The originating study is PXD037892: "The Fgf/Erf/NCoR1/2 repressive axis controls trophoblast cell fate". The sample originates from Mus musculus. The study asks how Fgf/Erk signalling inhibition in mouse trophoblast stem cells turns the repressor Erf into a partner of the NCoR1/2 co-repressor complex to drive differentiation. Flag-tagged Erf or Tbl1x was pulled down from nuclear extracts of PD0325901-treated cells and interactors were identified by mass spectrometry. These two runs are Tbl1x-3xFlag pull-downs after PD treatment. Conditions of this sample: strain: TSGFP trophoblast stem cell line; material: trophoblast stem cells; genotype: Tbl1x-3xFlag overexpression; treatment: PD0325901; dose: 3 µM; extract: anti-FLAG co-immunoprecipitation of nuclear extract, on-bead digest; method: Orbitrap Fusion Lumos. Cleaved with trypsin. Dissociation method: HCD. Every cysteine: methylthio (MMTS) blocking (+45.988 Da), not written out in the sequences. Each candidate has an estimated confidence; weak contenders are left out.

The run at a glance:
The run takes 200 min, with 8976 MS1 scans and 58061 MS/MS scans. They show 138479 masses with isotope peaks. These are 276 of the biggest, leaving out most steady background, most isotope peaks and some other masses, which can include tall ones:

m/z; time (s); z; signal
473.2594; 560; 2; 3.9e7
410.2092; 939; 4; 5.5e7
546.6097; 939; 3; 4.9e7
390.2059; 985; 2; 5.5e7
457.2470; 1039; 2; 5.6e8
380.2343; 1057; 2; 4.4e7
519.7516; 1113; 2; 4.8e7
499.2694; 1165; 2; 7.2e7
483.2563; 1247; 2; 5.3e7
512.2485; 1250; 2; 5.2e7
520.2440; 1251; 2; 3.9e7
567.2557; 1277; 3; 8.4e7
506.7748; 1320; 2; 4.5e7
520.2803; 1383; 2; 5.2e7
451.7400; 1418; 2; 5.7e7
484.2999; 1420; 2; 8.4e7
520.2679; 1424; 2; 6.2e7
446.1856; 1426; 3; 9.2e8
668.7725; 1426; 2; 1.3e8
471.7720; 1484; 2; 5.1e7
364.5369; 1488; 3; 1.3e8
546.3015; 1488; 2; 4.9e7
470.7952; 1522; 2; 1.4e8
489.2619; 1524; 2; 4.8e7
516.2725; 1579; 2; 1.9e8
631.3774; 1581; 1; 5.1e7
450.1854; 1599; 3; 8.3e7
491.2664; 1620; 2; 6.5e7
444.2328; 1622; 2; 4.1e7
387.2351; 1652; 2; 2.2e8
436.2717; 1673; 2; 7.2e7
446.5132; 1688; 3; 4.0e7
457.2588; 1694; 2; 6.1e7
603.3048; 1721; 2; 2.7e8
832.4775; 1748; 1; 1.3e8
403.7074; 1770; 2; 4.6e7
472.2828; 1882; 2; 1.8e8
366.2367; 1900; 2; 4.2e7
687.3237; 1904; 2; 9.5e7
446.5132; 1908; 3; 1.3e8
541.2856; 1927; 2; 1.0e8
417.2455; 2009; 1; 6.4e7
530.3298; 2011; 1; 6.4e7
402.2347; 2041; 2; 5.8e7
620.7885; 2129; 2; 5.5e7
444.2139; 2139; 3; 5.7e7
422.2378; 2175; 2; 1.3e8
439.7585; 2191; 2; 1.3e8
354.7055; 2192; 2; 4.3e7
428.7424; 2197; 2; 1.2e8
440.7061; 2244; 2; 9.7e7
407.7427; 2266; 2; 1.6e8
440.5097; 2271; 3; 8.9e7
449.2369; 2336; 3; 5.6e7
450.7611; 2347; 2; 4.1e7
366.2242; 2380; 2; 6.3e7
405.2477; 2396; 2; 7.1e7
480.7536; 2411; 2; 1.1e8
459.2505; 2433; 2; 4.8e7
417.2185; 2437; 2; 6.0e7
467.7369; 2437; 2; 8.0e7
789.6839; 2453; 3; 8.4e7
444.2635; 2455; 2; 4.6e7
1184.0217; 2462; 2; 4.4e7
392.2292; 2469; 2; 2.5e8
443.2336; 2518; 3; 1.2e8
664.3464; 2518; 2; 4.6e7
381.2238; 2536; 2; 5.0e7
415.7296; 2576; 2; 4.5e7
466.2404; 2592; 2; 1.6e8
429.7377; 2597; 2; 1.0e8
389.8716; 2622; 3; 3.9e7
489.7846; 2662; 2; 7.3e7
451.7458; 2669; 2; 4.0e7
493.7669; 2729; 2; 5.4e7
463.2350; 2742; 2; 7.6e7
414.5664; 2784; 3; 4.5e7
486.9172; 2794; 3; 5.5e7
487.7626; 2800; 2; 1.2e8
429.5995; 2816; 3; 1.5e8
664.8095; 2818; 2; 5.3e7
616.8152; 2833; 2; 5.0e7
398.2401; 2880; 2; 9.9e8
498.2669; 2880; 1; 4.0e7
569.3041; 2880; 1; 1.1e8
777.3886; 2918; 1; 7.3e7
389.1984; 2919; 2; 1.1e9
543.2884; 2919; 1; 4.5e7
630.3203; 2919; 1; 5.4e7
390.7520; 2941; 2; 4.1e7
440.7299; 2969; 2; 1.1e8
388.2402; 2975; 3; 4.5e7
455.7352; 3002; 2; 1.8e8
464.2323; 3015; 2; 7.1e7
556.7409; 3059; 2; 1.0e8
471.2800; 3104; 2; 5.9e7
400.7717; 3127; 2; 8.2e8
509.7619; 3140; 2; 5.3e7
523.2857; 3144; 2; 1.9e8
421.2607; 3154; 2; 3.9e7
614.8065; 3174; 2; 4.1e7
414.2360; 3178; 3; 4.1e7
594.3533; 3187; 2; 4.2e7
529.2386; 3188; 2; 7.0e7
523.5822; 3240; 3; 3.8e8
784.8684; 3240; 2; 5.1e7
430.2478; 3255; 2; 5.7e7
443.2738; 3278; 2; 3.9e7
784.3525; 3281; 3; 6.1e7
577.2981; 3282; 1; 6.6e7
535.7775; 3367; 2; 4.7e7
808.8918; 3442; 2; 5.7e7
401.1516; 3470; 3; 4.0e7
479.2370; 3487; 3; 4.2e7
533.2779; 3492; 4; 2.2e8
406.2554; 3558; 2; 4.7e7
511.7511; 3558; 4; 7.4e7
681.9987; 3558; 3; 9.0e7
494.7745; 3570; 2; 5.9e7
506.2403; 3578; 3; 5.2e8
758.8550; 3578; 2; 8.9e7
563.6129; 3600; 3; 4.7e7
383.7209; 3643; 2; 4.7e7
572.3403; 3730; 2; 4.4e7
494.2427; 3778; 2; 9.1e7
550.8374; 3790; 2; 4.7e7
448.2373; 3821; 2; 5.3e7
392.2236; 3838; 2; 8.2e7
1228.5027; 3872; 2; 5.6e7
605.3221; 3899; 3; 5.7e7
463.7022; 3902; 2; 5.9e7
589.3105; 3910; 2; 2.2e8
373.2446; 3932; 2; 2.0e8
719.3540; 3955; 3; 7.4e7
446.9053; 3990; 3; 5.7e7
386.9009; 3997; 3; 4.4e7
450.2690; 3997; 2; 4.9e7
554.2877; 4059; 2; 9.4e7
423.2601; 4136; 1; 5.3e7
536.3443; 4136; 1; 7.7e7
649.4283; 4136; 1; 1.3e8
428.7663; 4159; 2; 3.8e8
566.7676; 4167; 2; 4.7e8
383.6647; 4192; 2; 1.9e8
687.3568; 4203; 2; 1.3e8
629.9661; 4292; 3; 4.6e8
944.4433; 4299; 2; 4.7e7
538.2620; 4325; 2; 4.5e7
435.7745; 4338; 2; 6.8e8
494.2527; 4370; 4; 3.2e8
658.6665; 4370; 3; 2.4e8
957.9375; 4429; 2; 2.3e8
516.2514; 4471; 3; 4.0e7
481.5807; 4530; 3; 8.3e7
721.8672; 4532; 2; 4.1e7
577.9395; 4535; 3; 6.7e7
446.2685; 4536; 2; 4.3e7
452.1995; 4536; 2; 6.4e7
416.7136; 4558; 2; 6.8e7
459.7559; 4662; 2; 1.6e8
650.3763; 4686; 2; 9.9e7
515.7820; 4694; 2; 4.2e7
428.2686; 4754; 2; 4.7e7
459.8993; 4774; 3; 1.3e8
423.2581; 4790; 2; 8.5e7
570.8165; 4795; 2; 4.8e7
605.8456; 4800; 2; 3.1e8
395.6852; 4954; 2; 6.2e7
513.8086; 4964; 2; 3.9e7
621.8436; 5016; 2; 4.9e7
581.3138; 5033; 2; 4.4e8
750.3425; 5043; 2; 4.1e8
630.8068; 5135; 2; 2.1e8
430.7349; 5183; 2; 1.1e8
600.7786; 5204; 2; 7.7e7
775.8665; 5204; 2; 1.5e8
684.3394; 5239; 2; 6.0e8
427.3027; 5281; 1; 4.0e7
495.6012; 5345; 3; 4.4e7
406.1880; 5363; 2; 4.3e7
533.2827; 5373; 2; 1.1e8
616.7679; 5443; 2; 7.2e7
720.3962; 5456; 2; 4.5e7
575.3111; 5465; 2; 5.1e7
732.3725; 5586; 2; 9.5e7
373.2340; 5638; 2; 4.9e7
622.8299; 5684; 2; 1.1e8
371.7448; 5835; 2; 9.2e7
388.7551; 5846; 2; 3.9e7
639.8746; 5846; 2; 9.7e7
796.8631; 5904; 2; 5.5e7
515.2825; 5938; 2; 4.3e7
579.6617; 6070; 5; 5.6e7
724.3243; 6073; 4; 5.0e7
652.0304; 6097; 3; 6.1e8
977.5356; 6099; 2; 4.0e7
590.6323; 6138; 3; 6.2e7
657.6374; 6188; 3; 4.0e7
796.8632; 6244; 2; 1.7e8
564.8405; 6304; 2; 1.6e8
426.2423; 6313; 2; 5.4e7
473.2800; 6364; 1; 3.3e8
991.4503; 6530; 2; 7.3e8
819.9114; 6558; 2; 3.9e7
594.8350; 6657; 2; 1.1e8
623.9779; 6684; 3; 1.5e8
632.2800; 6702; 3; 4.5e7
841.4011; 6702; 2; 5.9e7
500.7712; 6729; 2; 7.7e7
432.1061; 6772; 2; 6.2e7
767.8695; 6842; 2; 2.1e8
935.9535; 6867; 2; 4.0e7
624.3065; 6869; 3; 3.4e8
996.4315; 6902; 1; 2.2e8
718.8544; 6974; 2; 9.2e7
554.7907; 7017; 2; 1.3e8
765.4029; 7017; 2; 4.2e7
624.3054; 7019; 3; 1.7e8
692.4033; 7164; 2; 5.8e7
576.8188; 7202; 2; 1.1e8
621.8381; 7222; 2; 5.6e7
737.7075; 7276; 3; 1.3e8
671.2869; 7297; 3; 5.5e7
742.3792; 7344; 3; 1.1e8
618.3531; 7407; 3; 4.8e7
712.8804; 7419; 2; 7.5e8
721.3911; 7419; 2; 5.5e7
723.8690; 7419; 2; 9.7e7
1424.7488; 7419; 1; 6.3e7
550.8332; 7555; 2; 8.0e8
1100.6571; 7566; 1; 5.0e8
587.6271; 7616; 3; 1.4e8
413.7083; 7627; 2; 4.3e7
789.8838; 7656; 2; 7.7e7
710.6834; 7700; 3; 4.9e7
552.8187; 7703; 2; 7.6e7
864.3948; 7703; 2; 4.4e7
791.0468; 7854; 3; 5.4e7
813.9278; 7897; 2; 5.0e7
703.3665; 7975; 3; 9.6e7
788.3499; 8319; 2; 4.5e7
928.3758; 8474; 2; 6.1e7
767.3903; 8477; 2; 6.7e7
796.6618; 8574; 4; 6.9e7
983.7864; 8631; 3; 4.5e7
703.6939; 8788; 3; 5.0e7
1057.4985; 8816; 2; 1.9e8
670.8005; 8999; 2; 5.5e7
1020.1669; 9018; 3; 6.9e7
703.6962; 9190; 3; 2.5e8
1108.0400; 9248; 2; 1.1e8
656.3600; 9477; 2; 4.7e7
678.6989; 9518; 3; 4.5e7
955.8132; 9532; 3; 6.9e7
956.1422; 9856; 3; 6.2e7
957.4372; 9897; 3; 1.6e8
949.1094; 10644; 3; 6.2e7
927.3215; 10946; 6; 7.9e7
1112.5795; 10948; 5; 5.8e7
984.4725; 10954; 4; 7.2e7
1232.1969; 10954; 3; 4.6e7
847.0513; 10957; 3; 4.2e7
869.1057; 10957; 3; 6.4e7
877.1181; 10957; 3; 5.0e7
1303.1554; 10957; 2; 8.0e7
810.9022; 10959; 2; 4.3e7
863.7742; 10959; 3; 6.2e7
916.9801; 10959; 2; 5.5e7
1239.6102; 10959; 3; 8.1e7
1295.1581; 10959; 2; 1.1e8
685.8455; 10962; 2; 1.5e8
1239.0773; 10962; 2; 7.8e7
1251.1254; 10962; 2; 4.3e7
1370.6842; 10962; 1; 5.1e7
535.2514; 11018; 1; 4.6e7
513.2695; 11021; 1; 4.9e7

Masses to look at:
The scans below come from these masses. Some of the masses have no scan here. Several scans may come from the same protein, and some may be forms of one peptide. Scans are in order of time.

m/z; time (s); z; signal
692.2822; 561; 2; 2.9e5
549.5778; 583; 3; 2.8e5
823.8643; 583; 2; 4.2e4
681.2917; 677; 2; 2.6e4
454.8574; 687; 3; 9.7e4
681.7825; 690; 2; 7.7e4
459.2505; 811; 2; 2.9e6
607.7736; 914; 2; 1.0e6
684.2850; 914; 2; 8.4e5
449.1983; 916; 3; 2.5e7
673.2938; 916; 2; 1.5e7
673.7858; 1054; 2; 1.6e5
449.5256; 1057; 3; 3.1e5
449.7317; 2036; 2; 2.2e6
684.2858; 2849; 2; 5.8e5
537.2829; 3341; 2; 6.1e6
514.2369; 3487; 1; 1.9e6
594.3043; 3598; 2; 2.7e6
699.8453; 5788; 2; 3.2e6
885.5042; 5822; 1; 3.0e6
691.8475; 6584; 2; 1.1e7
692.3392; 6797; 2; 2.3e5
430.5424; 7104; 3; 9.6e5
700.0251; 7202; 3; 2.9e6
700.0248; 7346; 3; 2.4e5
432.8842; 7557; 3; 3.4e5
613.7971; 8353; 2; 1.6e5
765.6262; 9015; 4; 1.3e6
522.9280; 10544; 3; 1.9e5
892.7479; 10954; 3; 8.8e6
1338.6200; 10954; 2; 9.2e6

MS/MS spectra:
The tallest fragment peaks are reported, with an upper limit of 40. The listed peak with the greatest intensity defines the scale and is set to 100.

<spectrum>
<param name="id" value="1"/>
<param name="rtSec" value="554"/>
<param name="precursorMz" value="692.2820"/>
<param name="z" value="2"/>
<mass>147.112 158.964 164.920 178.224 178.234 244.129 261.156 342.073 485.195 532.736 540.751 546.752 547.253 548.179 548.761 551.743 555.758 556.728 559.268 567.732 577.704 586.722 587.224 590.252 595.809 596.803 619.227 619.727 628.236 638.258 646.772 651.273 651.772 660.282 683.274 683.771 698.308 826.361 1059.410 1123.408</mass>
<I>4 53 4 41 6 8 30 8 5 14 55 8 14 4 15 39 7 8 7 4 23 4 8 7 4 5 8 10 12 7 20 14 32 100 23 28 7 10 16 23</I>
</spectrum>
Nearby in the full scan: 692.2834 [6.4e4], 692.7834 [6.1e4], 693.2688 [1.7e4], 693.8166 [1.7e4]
First choice: M[+15.9949]GDTHQNVSDNK, carrying a sodium ion in place of a proton (+21.982 Da) at an undetermined site
Probability: 90%
Competing matches: none found
From: E3 ubiquitin-protein ligase TRIM21 (Trim21, Q62191)
Fragment matches: 147.112: y1+, 244.129: y2-NH3+, 261.156: y2+, 485.195: y4+, 532.736: y9++, 590.252: y10++, 619.227: b11++, 619.727: b11++ isotope, 660.282: p-CH4SO++, 683.274: p-H2O++, 683.771: p-NH3++, 698.308: y6+, 826.361: y7+, 1059.410: b10-CH4SO+, 1123.408: b10+

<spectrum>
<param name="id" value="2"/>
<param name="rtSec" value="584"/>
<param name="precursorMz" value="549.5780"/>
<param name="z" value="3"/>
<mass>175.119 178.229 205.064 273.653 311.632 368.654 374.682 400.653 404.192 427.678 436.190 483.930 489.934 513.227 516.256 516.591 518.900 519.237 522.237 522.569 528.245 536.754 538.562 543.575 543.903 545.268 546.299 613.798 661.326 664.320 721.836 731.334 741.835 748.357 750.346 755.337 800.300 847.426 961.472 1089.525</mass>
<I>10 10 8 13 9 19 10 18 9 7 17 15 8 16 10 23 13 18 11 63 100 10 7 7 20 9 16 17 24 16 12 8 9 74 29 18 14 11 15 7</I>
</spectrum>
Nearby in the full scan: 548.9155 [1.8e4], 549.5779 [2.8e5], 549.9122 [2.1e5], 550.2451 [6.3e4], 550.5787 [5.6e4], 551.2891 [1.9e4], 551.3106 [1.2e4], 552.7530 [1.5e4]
Against scan 1, this peptide measures about 263.16 Da heavier. Moved by the same mass, divided by the ion's charge: scan 1's y4+ to 748.357 (y6+ here), y6+ to 961.472 (y8+ here), y7+ to 1089.525 (y9+ here), y9++ to 664.320 (y11++ here), y10++ to 721.836 (y12++ here).
First choice: M[+15.9949]GDTHQNVSDNKER
Probability: 99%
Competing matches: none found
From: E3 ubiquitin-protein ligase TRIM21 (Trim21, Q62191)
Fragment matches: 175.119: y1+, 205.064: b2+, 273.653: y4++, 374.682: y6++, 400.653: b7++, 528.245: p-CH4SO+++, 536.754: y9-NH3++, 543.575: p-H2O+++, 543.903: p-NH3+++, 545.268: y9++, 546.299: y4+, 613.798: y10++, 661.326: y5+, 664.320: y11++, 721.836: y12++, 731.334: y6-NH3+, 741.835: y13-NH3++, 748.357: y6+, 750.346: y13++, 800.300: b7+, 847.426: y7+, 961.472: y8+, 1089.525: y9+

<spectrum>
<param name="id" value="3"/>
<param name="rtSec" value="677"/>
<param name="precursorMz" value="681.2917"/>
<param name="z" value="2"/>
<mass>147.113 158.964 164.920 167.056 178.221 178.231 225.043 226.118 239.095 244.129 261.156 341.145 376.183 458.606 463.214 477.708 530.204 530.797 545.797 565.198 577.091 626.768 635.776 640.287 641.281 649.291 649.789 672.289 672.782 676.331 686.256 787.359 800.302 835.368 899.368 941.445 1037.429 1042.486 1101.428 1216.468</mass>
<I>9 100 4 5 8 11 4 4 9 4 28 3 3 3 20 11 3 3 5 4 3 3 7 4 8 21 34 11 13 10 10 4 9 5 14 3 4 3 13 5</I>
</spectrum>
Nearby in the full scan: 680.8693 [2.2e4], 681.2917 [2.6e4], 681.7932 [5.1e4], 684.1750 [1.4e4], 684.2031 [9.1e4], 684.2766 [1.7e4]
Compared with scan 1, this peptide measures about 21.98 Da lighter. Shared peaks include scan 1's y1+ and y2+. Shifted by that mass: that scan's b10+ to 1101.428, y4+ to 463.214, y6+ to 676.331.
First choice: M[+15.9949]GDTHQNVSDNK
Probability: 99%
Competing matches: none found
From: E3 ubiquitin-protein ligase TRIM21 (Trim21, Q62191)
Fragment matches: 147.113: y1+, 244.129: y2-NH3+, 261.156: y2+, 376.183: y3+, 463.214: y4+, 649.291: p-CH4SO++, 649.789: p-CH4SO++ isotope, 672.289: p-H2O++, 672.782: p-NH3++, 676.331: y6+, 686.256: b6+, 787.359: y7-NH3+, 800.302: b7+, 835.368: b8-CH4SO+, 899.368: b8+, 941.445: y8+, 1037.429: b10-CH4SO+, 1042.486: y9+, 1101.428: b10+

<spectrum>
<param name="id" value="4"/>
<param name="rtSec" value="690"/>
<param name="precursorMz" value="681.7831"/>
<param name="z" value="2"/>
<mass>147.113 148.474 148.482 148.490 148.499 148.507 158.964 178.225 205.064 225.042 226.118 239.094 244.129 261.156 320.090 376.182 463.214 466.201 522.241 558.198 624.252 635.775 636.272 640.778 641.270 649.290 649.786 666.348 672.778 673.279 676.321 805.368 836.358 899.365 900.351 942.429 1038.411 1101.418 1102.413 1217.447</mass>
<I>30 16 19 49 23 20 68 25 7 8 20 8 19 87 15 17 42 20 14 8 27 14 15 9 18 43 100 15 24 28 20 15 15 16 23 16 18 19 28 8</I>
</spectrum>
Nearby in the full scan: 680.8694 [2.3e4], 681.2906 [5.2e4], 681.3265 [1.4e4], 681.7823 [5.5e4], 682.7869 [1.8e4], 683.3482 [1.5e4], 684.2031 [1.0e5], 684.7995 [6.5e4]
Against scan 3, this peptide measures about 0.98 Da heavier. Shared peaks include scan 3's y1+, y2+, y3+, y4+ and y6+. Shifted by that mass: that scan's b8+ to 900.351, b10+ to 1102.413, y8+ to 942.429.
First choice: M[+15.9949]GDTHQ[+0.9840]NVSDNK
Probability: 90%
Competing matches: M[+15.9949]GDTHQN[+0.9840]VSDNK (5%)
The peaks do not settle the modification site.
From: E3 ubiquitin-protein ligase TRIM21 (Trim21, Q62191)
Fragment matches (first sequence): 147.113: y1+, 205.064: b2+, 244.129: y2-NH3+, 261.156: y2+, 320.090: b3+, 376.182: y3+, 463.214: y4+, 522.241: y9++, 558.198: b5+, 649.786: p-CH4SO++, 672.778: p-H2O++, 673.279: p-H2O++ isotope, 676.321: y6+, 805.368: y7+, 836.358: b8-CH4SO+, 900.351: b8+, 942.429: y8+, 1038.411: b10-CH4SO+, 1102.413: b10+

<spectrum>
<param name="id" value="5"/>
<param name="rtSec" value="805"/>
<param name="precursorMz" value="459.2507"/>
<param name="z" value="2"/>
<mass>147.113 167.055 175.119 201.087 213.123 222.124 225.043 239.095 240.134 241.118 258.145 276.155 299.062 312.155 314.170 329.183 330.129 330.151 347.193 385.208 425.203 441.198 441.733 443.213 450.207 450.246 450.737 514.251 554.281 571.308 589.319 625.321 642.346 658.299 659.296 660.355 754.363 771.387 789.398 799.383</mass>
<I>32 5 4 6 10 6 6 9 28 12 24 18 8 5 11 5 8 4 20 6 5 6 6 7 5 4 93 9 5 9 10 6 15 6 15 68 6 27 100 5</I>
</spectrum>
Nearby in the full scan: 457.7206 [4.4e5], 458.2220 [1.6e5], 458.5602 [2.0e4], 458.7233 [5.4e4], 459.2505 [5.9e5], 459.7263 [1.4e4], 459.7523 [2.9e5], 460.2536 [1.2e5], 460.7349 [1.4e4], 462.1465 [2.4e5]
First choice: KEAELAEK
Probability: 99%
Competing matches: none found
From: E3 ubiquitin-protein ligase TRIM21 (Trim21, Q62191)
Fragment matches: 147.113: y1+, 201.087: int EA, 240.134: b2-H2O+, 241.118: b2-NH3+, 258.145: b2+, 276.155: y2+, 312.155: b3-NH3+, 314.170: int AEL, 329.183: b3+, 330.129: int EAE, 347.193: y3+, 385.208: int AELA, 441.198: b4-NH3+, 443.213: int EAEL, 450.246: p-H2O++, 450.737: p-NH3++, 554.281: b5-NH3+, 571.308: b5+, 589.319: y5+, 625.321: b6-NH3+, 642.346: b6+, 660.355: y6+, 754.363: b7-NH3+, 771.387: b7+, 789.398: y7+

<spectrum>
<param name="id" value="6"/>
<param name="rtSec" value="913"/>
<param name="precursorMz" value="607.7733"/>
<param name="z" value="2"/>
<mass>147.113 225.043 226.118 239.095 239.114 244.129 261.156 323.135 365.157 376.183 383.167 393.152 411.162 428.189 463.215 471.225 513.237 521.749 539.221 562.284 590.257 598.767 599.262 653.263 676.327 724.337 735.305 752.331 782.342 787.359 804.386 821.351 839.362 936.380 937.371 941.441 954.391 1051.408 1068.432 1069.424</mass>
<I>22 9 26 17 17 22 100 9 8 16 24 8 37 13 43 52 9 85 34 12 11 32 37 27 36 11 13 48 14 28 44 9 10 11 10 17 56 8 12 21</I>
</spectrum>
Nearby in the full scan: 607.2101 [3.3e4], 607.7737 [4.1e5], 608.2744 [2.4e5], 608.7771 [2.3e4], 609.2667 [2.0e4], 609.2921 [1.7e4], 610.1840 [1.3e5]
Against scan 3, this peptide measures about 147.04 Da lighter. Recurring here: that scan's y1+, y2+, y3+, y4+, y6+ and y8+. Shifted by that mass: that scan's b6+ to 539.221 (b5+ here), b7+ to 653.263 (b6+ here), b8+ to 752.331 (b7+ here), b10+ to 954.391 (b9+ here).
First choice: GDTHQNVSDNK
Probability: 99%
Competing matches: none found
From: E3 ubiquitin-protein ligase TRIM21 (Trim21, Q62191)
Fragment matches: 147.113: y1+, 239.114: int TH, 244.129: y2-NH3+, 261.156: y2+, 376.183: y3+, 383.167: a4+, 393.152: b4-H2O+, 411.162: b4+, 463.215: y4+, 471.225: y8++, 513.237: y9-NH3++, 521.749: y9++, 539.221: b5+, 562.284: y5+, 598.767: p-H2O++, 599.262: p-NH3++, 653.263: b6+, 676.327: y6+, 724.337: a7+, 735.305: b7-NH3+, 752.331: b7+, 787.359: y7-NH3+, 804.386: y7+, 821.351: b8-H2O+, 839.362: b8+, 936.380: b9-H2O+, 937.371: b9-NH3+, 941.441: y8+, 954.391: b9+, 1051.408: b10-NH3+, 1068.432: b10+

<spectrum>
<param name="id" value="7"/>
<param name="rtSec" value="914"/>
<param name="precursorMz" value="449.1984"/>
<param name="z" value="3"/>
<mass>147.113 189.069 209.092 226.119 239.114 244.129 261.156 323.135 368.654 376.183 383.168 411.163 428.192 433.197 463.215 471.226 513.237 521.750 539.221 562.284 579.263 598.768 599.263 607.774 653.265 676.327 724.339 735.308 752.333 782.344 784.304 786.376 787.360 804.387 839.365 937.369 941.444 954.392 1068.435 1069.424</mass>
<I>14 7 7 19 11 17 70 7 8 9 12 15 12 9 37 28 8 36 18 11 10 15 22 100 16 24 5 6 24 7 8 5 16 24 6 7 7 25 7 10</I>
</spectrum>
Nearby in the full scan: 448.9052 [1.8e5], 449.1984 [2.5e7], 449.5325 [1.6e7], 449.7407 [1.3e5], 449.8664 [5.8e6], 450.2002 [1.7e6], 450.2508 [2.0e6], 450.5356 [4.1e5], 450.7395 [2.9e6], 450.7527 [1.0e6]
Compared with scan 3, this peptide measures about 16.00 Da lighter. Shared peaks include scan 3's y1+, y2+, y3+, y4+, y6+ and y8+. Shifted by that mass: scan 3's b7+ to 784.304.
First choice: MGDTHQNVSDNK
Probability: 99%
Competing matches: none found
From: E3 ubiquitin-protein ligase TRIM21 (Trim21, Q62191)
Fragment matches: 147.113: y1+, 189.069: b2+, 239.114: int TH, 244.129: y2-NH3+, 261.156: y2+, 376.183: y3+, 411.163: int GDTH, 463.215: y4+, 471.226: y8++, 513.237: y9-NH3++, 521.750: y9++, 562.284: y5+, 579.263: y10++, 598.768: y11-H2O++, 599.263: y11-NH3++, 607.774: y11++, 676.327: y6+, 784.304: b7+, 786.376: y7-H2O+, 787.360: y7-NH3+, 804.387: y7+, 941.444: y8+

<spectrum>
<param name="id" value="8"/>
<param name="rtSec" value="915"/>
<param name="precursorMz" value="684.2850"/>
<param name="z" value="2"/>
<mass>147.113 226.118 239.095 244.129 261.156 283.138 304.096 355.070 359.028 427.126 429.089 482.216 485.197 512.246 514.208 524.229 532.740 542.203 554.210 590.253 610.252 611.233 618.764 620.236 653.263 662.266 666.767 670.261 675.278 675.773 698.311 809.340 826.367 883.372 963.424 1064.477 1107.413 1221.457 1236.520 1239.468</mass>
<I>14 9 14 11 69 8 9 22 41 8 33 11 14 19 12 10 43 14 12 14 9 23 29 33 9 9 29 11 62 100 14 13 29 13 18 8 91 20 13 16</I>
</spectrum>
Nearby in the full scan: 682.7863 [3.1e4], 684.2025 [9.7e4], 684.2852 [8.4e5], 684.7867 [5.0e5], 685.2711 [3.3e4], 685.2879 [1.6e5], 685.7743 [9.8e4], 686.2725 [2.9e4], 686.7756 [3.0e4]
Relative to scan 1, this peptide measures about 15.99 Da lighter. Shared peaks include that scan's y1+, y2+, y4+, y6+, y7+, y9++ and y10++. Shifted by that mass, divided by the ion's charge: that scan's b10+ to 1107.413, b11++ to 611.233.
First choice: MGDTHQNVSDNK + a sodium ion in place of a proton (+21.982 Da) (site open)
Probability: 90%
Competing matches: none found
From: E3 ubiquitin-protein ligase TRIM21 (Trim21, Q62191)
Fragment matches: 147.113: y1+, 244.129: y2-NH3+, 261.156: y2+, 304.096: b3+, 482.216: y8++, 485.197: y4+, 514.208: a5+, 524.229: y9-NH3++, 532.740: y9++, 542.203: b5+, 554.210: b10++, 590.253: y10++, 610.252: y11-NH3++, 611.233: b11++, 618.764: y11++, 670.261: b6+, 675.278: p-H2O++, 675.773: p-NH3++, 698.311: y6+, 809.340: y7-NH3+, 826.367: y7+, 883.372: b8+, 963.424: y8+, 1064.477: y9+, 1107.413: b10+, 1221.457: b11+, 1236.520: y11+

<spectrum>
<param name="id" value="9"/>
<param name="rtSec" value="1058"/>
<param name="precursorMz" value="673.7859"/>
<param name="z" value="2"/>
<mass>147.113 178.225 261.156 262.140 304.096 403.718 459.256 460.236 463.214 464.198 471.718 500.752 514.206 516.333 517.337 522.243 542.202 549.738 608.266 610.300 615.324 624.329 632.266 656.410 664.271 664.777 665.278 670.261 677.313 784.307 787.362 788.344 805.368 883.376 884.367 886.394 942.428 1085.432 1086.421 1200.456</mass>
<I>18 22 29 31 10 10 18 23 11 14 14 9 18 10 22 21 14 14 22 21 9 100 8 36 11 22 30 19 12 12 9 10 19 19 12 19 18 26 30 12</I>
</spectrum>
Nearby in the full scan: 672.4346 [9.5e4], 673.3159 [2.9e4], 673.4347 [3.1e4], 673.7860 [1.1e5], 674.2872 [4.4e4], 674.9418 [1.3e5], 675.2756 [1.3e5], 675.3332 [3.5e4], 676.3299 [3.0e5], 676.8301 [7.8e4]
Compared with scan 7, the neutral mass is about 0.98 Da heavier. The peaks in common include scan 7's b7+ and y1+. Shifted by that mass: scan 7's y2+ to 262.140, y4+ to 464.198, y6+ to 677.313, y7+ to 805.368, y8+ to 942.428.
First choice: MGDTHQNVSDN[+0.9840]K
Probability: 95%
Competing matches: none found
From: E3 ubiquitin-protein ligase TRIM21 (Trim21, Q62191)
Fragment matches: 147.113: y1+, 262.140: y2+, 304.096: b3+, 464.198: y4+, 471.718: y8++, 514.206: a5+, 522.243: y9++, 542.202: b5+, 608.266: y11++, 664.777: p-H2O++, 665.278: p-NH3++, 670.261: b6+, 677.313: y6+, 784.307: b7+, 787.362: y7-H2O+, 788.344: y7-NH3+, 805.368: y7+, 883.376: b8+, 942.428: y8+, 1085.432: b10+, 1200.456: b11+

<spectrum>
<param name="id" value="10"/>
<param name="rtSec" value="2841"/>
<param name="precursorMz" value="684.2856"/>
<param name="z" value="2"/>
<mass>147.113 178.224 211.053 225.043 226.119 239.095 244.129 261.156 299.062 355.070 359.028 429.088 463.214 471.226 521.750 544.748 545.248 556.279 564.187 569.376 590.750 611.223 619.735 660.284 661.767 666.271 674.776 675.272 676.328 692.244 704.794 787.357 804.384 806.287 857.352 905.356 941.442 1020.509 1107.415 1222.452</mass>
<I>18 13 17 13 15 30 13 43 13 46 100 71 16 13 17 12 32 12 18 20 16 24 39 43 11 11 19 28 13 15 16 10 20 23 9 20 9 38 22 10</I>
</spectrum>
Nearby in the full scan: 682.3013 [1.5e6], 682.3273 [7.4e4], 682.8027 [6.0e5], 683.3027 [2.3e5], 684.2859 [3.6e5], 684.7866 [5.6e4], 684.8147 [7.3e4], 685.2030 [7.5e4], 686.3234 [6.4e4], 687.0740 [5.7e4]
The same precursor as scan 8, but 32 min later. A modification may sit on another residue here, which would move the fragments between the two sites. Shared peaks include that scan's b10+, y1+ and y2+.
First choice: MGDTHQNVSDNK and a sodium ion in place of a proton (+21.982 Da), position not fixed by the fragments
Probability: 90%
Competing matches: none found
From: E3 ubiquitin-protein ligase TRIM21 (Trim21, Q62191)
Fragment matches: 147.113: y1+, 244.129: y2-NH3+, 261.156: y2+, 463.214: y4+, 471.226: y8++, 521.750: y9++, 564.187: b5+, 676.328: y6+, 692.244: b6+, 787.357: y7-NH3+, 804.384: y7+, 806.287: b7+, 905.356: b8+, 941.442: y8+, 1107.415: b10+

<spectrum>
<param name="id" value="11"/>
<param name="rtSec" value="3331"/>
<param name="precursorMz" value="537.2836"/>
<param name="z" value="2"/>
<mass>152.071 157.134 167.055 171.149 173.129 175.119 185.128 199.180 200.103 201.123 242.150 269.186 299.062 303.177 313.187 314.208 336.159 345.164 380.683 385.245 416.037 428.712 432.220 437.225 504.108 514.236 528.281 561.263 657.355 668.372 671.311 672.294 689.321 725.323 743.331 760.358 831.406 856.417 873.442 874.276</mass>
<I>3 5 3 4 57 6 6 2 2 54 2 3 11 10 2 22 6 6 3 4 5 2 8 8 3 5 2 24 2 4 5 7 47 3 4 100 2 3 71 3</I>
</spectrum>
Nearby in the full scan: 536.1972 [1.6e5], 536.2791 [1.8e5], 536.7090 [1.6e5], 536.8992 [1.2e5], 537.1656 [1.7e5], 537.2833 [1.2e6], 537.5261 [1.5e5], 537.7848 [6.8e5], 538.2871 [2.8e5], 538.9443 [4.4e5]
First choice: SLLAQEEQR
Probability: 99%
Competing matches: none found
From: E3 ubiquitin-protein ligase TRIM21 (Trim21, Q62191)
Fragment matches: 157.134: int LA-CO, 173.129: a2+, 175.119: y1+, 185.128: int LA, 200.103: int AQ, 201.123: b2+, 303.177: y2+, 313.187: int LAQ, 314.208: b3+, 336.159: y5-H2O++, 345.164: y5++, 380.683: y6++, 385.245: b4+, 428.712: y7-NH3++, 432.220: y3+, 437.225: y7++, 528.281: p-H2O++, 561.263: y4+, 671.311: y5-H2O+, 672.294: y5-NH3+, 689.321: y5+, 743.331: y6-NH3+, 760.358: y6+, 856.417: y7-NH3+, 873.442: y7+

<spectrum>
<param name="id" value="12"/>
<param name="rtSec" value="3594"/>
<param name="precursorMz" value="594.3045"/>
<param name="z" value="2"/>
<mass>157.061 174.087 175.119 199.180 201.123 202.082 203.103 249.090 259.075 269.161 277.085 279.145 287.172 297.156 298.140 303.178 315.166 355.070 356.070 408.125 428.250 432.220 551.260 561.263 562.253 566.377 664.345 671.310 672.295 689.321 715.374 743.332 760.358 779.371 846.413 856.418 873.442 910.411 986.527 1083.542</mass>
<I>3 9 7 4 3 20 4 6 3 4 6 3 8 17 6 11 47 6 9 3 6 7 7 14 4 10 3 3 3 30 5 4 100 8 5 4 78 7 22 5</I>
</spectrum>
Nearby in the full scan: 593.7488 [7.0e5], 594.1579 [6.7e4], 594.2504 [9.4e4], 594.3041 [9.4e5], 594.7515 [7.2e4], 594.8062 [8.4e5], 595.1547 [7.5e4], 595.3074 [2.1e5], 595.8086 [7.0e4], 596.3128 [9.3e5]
Against scan 11, the neutral mass is about 114.04 Da heavier. The peaks in common include that scan's y1+, y2+, y3+, y4+, y5+, y6+ and y7+. Moved by the same mass: that scan's b2+ to 315.166 (b3+ here), b3+ to 428.250 (b4+ here).
First choice: NSLLAQEEQR
Probability: 99%
Competing matches: none found
From: E3 ubiquitin-protein ligase TRIM21 (Trim21, Q62191)
Fragment matches: 174.087: a2+, 175.119: y1+, 201.123: int SL, 202.082: b2+, 287.172: a3+, 297.156: b3-H2O+, 298.140: b3-NH3+, 303.178: y2+, 315.166: b3+, 428.250: b4+, 432.220: y3+, 561.263: y4+, 671.310: y5-H2O+, 672.295: y5-NH3+, 689.321: y5+, 743.332: y6-NH3+, 760.358: y6+, 856.418: y7-NH3+, 873.442: y7+, 986.527: y8+

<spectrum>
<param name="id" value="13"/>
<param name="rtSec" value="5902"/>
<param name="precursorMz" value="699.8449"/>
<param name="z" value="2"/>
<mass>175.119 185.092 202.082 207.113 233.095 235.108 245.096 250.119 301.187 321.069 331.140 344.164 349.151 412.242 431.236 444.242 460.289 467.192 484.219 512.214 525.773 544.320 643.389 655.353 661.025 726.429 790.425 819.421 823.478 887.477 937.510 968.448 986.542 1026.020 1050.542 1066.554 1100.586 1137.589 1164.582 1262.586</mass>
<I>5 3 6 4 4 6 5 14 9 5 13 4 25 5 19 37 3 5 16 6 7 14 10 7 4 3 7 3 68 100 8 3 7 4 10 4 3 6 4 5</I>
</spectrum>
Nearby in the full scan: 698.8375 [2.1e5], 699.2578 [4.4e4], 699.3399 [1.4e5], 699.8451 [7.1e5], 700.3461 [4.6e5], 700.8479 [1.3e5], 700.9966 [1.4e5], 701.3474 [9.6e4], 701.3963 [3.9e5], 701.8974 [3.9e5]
First choice: FSNYPM[+15.9949]VLGAQR
Probability: 99%
Competing matches: none found
From: E3 ubiquitin-protein ligase TRIM21 (Trim21, Q62191)
Fragment matches: 175.119: y1+, 202.082: int SN, 207.113: a2+, 235.108: b2+, 245.096: int PM[+15.9949], 331.140: b3-H2O+, 344.164: int PM[+15.9949]V, 349.151: b3+, 412.242: y8-CH4SO++, 431.236: y4+, 444.242: y8++, 484.219: a4+, 512.214: b4+, 525.773: y9++, 544.320: y5+, 643.389: y6+, 726.429: y7-CH4SO+, 790.425: y7+, 823.478: y8-CH4SO+, 887.477: y8+, 968.448: b8+, 986.542: y9-CH4SO+, 1050.542: y9+, 1100.586: y10-CH4SO+, 1164.582: y10+

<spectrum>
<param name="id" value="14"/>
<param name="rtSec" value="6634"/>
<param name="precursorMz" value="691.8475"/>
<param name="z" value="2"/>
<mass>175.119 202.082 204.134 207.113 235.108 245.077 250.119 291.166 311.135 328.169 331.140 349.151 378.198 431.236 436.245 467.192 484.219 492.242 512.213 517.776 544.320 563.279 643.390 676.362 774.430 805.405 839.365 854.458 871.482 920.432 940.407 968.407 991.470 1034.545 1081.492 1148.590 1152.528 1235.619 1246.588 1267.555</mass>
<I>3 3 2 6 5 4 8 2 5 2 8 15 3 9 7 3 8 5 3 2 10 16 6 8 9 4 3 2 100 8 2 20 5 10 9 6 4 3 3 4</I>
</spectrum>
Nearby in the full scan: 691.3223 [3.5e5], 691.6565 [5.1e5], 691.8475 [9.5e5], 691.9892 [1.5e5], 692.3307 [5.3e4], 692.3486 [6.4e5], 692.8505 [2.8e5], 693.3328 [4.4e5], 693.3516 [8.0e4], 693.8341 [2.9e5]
Relative to scan 13, this peptide measures about 15.99 Da lighter. Shared peaks include scan 13's b2+, b3+, b4+, y1+, y4+, y5+ and y6+. Shifted by that mass, divided by the ion's charge: that scan's y7+ to 774.430, y8+ to 871.482, y8++ to 436.245, y9+ to 1034.545, y9++ to 517.776.
First choice: FSNYPMVLGAQR
Probability: 99%
Competing matches: none found
From: E3 ubiquitin-protein ligase TRIM21 (Trim21, Q62191)
Fragment matches: 175.119: y1+, 202.082: int SN, 207.113: a2+, 235.108: b2+, 328.169: int PMV, 331.140: b3-H2O+, 349.151: b3+, 431.236: y4+, 436.245: y8++, 484.219: a4+, 512.213: b4+, 517.776: y9++, 544.320: y5+, 643.390: y6+, 774.430: y7+, 854.458: y8-NH3+, 871.482: y8+, 991.470: b9-H2O+, 1034.545: y9+, 1148.590: y10+, 1235.619: y11+

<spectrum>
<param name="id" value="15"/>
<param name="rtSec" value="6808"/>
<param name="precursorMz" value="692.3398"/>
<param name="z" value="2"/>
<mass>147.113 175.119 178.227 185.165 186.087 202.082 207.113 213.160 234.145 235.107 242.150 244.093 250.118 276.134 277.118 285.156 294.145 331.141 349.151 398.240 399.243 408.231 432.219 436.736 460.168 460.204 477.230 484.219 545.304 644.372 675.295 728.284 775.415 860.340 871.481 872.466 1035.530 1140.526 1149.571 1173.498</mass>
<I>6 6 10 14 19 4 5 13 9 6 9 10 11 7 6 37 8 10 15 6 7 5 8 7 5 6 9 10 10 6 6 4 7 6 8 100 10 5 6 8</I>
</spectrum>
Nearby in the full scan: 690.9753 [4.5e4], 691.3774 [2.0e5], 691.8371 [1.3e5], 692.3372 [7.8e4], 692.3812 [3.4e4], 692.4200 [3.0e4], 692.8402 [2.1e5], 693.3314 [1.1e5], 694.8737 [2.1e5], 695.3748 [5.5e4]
Compared with scan 14, this peptide measures about 0.98 Da heavier. Shared peaks include scan 14's b2+, b3+ and y1+. Moved by the same mass: that scan's y4+ to 432.219, y5+ to 545.304, y6+ to 644.372, y7+ to 775.415, y8+ to 872.466.
First choice: FSNYPMVLGAQ[+0.9840]R
Probability: 95%
Competing matches: none found
From: E3 ubiquitin-protein ligase TRIM21 (Trim21, Q62191)
Fragment matches: 175.119: y1+, 185.165: int VL-CO, 202.082: int SN, 207.113: a2+, 213.160: int VL, 235.107: b2+, 242.150: int LGA, 331.141: b3-H2O+, 349.151: b3+, 432.219: y4+, 436.736: y8++, 545.304: y5+, 644.372: y6+, 775.415: y7+, 872.466: y8+, 1035.530: y9+, 1149.571: y10+

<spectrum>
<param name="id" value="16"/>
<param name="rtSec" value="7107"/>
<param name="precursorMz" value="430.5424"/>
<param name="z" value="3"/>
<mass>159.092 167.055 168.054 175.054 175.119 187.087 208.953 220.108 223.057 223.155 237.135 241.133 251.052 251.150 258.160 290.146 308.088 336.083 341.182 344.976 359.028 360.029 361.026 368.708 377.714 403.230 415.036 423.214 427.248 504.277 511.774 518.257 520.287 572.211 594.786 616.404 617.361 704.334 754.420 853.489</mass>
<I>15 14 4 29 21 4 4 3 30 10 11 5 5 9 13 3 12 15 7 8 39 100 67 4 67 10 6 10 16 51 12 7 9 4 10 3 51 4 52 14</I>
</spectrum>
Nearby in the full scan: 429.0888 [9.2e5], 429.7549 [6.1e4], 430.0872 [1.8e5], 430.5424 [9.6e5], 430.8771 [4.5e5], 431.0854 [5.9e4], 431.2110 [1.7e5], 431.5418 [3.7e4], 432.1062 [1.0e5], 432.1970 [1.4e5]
First choice: TCWVHITLDR
Probability: 99%
Competing matches: none found
From: E3 ubiquitin-protein ligase TRIM21 (Trim21, Q62191)
Fragment matches: 159.092: imm. W, 175.119: y1+, 223.057: a2+, 223.155: int HI-CO, 237.135: int VH, 251.052: b2+, 251.150: int HI, 290.146: y2+, 308.088: int CW-CO, 336.083: int CW, 368.708: y6-H2O++, 377.714: y6++, 403.230: y3+, 423.214: int WVH, 427.248: y7++, 504.277: y4+, 511.774: y8-NH3++, 520.287: y8++, 572.211: int CWVH, 594.786: y9++, 617.361: y5+, 754.420: y6+, 853.489: y7+

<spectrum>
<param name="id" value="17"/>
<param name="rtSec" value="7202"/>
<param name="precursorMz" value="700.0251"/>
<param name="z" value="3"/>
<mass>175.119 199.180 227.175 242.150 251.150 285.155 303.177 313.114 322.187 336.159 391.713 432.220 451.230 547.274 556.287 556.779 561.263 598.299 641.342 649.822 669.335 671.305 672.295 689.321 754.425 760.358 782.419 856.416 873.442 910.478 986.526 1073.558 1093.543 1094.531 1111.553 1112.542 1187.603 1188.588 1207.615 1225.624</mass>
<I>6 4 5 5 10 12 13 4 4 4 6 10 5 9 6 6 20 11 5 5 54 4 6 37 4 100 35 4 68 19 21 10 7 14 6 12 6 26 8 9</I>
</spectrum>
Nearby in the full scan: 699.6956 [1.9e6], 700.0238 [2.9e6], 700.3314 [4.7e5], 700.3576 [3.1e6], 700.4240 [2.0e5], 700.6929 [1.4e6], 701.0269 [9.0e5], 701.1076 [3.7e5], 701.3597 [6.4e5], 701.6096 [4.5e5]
Compared with scan 12, this peptide measures about 910.46 Da heavier. The peaks in common include that scan's y1+, y2+, y3+, y4+, y5+, y6+, y7+ and y8+. Shifted by that mass: scan 12's b2+ to 1112.542 (b10+ here), b3+ to 1225.624 (b11+ here).
First choice: IHAEFALQN[+0.9840]SLLAQEEQR
Probability: 98%
Competing matches: none found
From: E3 ubiquitin-protein ligase TRIM21 (Trim21, Q62191)
Fragment matches: 175.119: y1+, 199.180: int LL-CO, 227.175: int LL, 242.150: int LQ, 251.150: b2+, 303.177: y2+, 322.187: b3+, 336.159: y5-H2O++, 391.713: b7++, 432.220: y3+, 451.230: b4+, 561.263: y4+, 598.299: b5+, 641.342: a6+, 649.822: y11-H2O++, 669.335: b6+, 671.305: y5-H2O+, 672.295: y5-NH3+, 689.321: y5+, 754.425: a7+, 760.358: y6+, 782.419: b7+, 856.416: y7-NH3+, 873.442: y7+, 910.478: b8+, 986.526: y8+, 1073.558: y9+, 1094.531: b10-H2O+, 1112.542: b10+, 1188.588: y10+, 1207.615: b11-H2O+, 1225.624: b11+

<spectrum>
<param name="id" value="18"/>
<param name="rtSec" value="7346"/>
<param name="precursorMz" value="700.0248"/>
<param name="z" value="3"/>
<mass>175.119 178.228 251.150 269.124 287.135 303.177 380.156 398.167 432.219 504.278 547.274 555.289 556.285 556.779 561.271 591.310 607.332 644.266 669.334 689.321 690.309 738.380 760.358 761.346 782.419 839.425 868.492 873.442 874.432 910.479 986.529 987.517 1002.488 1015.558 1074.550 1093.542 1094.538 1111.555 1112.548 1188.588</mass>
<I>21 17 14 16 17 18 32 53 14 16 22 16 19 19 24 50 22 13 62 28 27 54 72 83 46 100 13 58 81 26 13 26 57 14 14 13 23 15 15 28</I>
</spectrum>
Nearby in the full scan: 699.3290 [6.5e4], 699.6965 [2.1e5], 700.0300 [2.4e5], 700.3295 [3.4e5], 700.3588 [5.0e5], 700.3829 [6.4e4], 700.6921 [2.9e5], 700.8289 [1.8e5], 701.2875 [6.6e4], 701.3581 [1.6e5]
Same precursor as scan 17, but 2 min later. A modification may sit on another residue here, which would move the fragments between the two sites. The peaks in common include scan 17's b6+, b7+, b8+, y1+, y2+, y3+, y4+ and y10+.
First choice: IHAEFALQNSLLAQ[+0.9840]EEQR
Probability: 90%
Competing matches: none found
From: E3 ubiquitin-protein ligase TRIM21 (Trim21, Q62191)
Fragment matches: 175.119: y1+, 251.150: b2+, 303.177: y2+, 432.219: y3+, 547.274: b10-H2O++, 556.285: b10++, 561.271: y4+, 669.334: b6+, 690.309: y5+, 761.346: y6+, 782.419: b7+, 874.432: y7+, 910.479: b8+, 987.517: y8+, 1074.550: y9+, 1093.542: b10-H2O+, 1094.538: b10-NH3+, 1111.555: b10+, 1188.588: y10+

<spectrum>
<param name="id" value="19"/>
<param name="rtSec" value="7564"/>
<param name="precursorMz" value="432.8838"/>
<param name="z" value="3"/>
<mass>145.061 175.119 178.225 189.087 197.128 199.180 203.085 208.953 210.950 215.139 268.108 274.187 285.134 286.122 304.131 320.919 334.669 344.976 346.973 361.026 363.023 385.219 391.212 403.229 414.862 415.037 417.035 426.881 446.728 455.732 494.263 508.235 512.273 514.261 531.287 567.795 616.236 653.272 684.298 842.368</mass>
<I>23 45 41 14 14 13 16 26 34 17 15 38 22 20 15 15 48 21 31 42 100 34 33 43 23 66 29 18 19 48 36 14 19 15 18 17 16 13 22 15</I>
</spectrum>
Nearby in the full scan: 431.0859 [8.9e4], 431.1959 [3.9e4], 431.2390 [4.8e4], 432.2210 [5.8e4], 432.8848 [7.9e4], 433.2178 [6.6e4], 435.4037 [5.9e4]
First choice: unassigned

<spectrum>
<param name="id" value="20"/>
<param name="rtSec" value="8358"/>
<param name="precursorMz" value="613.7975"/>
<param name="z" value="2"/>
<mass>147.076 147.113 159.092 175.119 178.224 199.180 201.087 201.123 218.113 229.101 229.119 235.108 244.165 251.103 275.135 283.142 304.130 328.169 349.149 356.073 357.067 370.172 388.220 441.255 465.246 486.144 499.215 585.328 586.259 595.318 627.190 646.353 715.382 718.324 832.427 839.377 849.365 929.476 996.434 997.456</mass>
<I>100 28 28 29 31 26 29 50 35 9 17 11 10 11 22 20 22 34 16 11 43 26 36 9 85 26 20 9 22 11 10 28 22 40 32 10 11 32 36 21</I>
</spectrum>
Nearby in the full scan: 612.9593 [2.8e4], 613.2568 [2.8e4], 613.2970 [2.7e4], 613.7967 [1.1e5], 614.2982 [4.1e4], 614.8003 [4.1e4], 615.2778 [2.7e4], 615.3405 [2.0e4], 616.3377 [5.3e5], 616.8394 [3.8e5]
Relative to scan 14, the neutral mass is about 156.10 Da lighter. The peaks in common include scan 14's b2+ and b3+. Shifted by that mass: scan 14's y4+ to 275.135 (y3+ here), y5+ to 388.220 (y4+ here), y8+ to 715.382 (y7+ here).
First choice: FSNYPMVLGAQ
Probability: 99%
Competing matches: none found
From: E3 ubiquitin-protein ligase TRIM21 (Trim21, Q62191)
Fragment matches: 147.076: y1+, 201.087: y2-NH3+, 218.113: y2+, 235.108: b2+, 275.135: y3+, 328.169: int PMV, 349.149: b3+, 388.220: y4+, 441.255: int PMVL, 715.382: y7+, 839.377: b7+

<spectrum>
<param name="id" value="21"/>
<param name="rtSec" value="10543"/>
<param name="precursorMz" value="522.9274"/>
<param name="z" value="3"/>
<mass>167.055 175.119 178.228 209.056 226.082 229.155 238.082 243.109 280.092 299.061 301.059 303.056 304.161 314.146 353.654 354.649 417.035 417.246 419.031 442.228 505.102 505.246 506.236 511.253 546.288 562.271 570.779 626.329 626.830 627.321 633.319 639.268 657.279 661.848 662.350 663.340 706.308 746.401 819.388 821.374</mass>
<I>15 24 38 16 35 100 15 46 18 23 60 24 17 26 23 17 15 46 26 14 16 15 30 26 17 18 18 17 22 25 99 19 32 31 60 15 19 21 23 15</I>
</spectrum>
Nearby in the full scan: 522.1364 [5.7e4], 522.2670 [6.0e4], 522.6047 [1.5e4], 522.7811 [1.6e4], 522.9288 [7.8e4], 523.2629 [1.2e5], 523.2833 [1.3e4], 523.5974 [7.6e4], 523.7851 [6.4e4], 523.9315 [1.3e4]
First choice: unassigned

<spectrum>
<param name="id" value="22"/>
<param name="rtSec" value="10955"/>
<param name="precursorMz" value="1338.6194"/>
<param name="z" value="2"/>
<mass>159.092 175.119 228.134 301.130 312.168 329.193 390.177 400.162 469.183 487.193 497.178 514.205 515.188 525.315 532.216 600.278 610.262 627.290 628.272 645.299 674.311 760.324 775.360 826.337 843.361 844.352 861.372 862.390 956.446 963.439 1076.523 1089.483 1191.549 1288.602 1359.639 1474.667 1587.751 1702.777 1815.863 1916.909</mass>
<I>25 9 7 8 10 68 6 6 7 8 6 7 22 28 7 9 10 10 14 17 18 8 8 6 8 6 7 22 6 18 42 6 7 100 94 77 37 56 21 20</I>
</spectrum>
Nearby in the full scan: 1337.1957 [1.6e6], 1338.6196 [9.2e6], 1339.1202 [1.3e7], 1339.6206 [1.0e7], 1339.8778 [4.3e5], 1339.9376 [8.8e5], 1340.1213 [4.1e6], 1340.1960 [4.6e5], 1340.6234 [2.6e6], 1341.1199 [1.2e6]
First choice: SGSWNLDTLDIDAPDLTSTCPVPGR
Probability: 99%
Competing matches: none found
From: E3 ubiquitin-protein ligase TRIM21 (Trim21, Q62191)
Fragment matches: 159.092: imm. W, 175.119: y1+, 228.134: int NL, 301.130: int WN, 312.168: y3-NH3+, 329.193: y3+, 400.162: b4-H2O+, 514.205: b5-H2O+, 515.188: b5-NH3+, 525.315: y5+, 532.216: b5+, 627.290: b6-H2O+, 628.272: b6-NH3+, 645.299: b6+, 674.311: y6+, 760.324: b7+, 775.360: y7+, 843.361: b8-H2O+, 844.352: b8-NH3+, 861.372: b8+, 862.390: y8+, 956.446: b9-H2O+, 963.439: y9+, 1076.523: y10+, 1089.483: b10+, 1191.549: y11+, 1288.602: y12+, 1359.639: y13+, 1474.667: y14+, 1587.751: y15+, 1702.777: y16+, 1815.863: y17+, 1916.909: y18+

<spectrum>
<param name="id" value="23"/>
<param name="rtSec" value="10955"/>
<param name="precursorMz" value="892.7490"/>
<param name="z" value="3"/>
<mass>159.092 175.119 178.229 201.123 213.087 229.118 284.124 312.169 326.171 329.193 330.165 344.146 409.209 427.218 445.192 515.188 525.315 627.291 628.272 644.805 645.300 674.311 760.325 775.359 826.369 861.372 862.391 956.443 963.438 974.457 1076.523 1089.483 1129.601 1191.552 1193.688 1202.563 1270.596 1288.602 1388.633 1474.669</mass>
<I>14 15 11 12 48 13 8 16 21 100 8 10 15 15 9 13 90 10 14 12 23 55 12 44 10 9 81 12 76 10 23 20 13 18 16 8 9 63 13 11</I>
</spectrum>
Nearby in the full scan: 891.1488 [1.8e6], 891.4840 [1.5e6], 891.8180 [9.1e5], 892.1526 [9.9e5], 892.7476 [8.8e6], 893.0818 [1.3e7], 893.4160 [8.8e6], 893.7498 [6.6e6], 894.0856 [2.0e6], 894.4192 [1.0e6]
The same neutral mass as scan 22, in a different charge state and at about the same time. Shared peaks include scan 22's y6+, y7+, y8+, y9+, y10+, y11+, y12+ and y14+.
First choice: SGSWNLDTLDIDAPDLTSTCPVPGR
Probability: 99%
Competing matches: none found
From: E3 ubiquitin-protein ligase TRIM21 (Trim21, Q62191)
Fragment matches: 159.092: imm. W, 175.119: y1+, 201.123: int LD-CO, 213.087: int PD, 229.118: int LD, 284.124: int DAP, 312.169: y3-NH3+, 326.171: int PDL, 329.193: y3+, 330.165: int LDT, 344.146: int DID, 427.218: int PDLT, 445.192: int DTLD, 515.188: b5-NH3+, 525.315: y5+, 627.291: b6-H2O+, 628.272: b6-NH3+, 644.805: y12++, 645.300: b6+, 674.311: y6+, 760.325: b7+, 775.359: y7+, 861.372: b8+, 862.391: y8+, 956.443: b9-H2O+, 963.438: y9+, 974.457: b9+, 1076.523: y10+, 1089.483: b10+, 1191.552: y11+, 1202.563: b11+, 1270.596: y12-H2O+, 1288.602: y12+, 1388.633: b13+, 1474.669: y14+

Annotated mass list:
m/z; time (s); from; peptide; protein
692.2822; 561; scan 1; M[+15.9949]GDTHQNVSDNK, carrying a sodium ion in place of a proton (+21.982 Da) at an undetermined site; Trim21
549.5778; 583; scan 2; M[+15.9949]GDTHQNVSDNKER; Trim21
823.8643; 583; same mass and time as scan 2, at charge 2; M[+15.9949]GDTHQNVSDNKER; Trim21
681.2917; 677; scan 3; M[+15.9949]GDTHQNVSDNK; Trim21
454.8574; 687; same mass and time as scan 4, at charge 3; M[+15.9949]GDTHQ[+0.9840]NVSDNK (site uncertain); Trim21
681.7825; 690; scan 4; M[+15.9949]GDTHQ[+0.9840]NVSDNK (site uncertain); Trim21
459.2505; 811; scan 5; KEAELAEK; Trim21
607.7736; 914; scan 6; GDTHQNVSDNK; Trim21
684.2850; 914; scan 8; MGDTHQNVSDNK + a sodium ion in place of a proton (+21.982 Da) (site open); Trim21
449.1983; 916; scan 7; MGDTHQNVSDNK; Trim21
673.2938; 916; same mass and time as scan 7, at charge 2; MGDTHQNVSDNK; Trim21
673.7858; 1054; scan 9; MGDTHQNVSDN[+0.9840]K; Trim21
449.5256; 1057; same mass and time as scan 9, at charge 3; MGDTHQNVSDN[+0.9840]K; Trim21
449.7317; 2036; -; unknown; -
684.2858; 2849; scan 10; MGDTHQNVSDNK and a sodium ion in place of a proton (+21.982 Da), position not fixed by the fragments; Trim21
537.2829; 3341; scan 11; SLLAQEEQR; Trim21
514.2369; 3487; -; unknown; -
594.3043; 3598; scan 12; NSLLAQEEQR; Trim21
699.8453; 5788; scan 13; FSNYPM[+15.9949]VLGAQR; Trim21
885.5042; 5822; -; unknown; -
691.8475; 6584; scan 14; FSNYPMVLGAQR; Trim21
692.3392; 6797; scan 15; FSNYPMVLGAQ[+0.9840]R; Trim21
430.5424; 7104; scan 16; TCWVHITLDR; Trim21
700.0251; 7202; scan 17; IHAEFALQN[+0.9840]SLLAQEEQR; Trim21
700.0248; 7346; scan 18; IHAEFALQNSLLAQ[+0.9840]EEQR; Trim21
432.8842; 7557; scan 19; unknown; -
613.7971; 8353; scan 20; FSNYPMVLGAQ; Trim21
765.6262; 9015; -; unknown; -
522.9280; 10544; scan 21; unknown; -
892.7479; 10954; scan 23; SGSWNLDTLDIDAPDLTSTCPVPGR; Trim21
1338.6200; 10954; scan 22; SGSWNLDTLDIDAPDLTSTCPVPGR; Trim21

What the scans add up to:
- Scans 1, 2, 3, 4, 5, 6, 7, 8, 9, 10, 11, 12, 13, 14, 15, 16, 17, 18, 20, 22 and 23: 11 peptides of E3 ubiquitin-protein ligase TRIM21 (Trim21, Q62191). These scans cover residues 182-199, 218-225, 258-282, 288-297 and 315-340 of its 470 residues.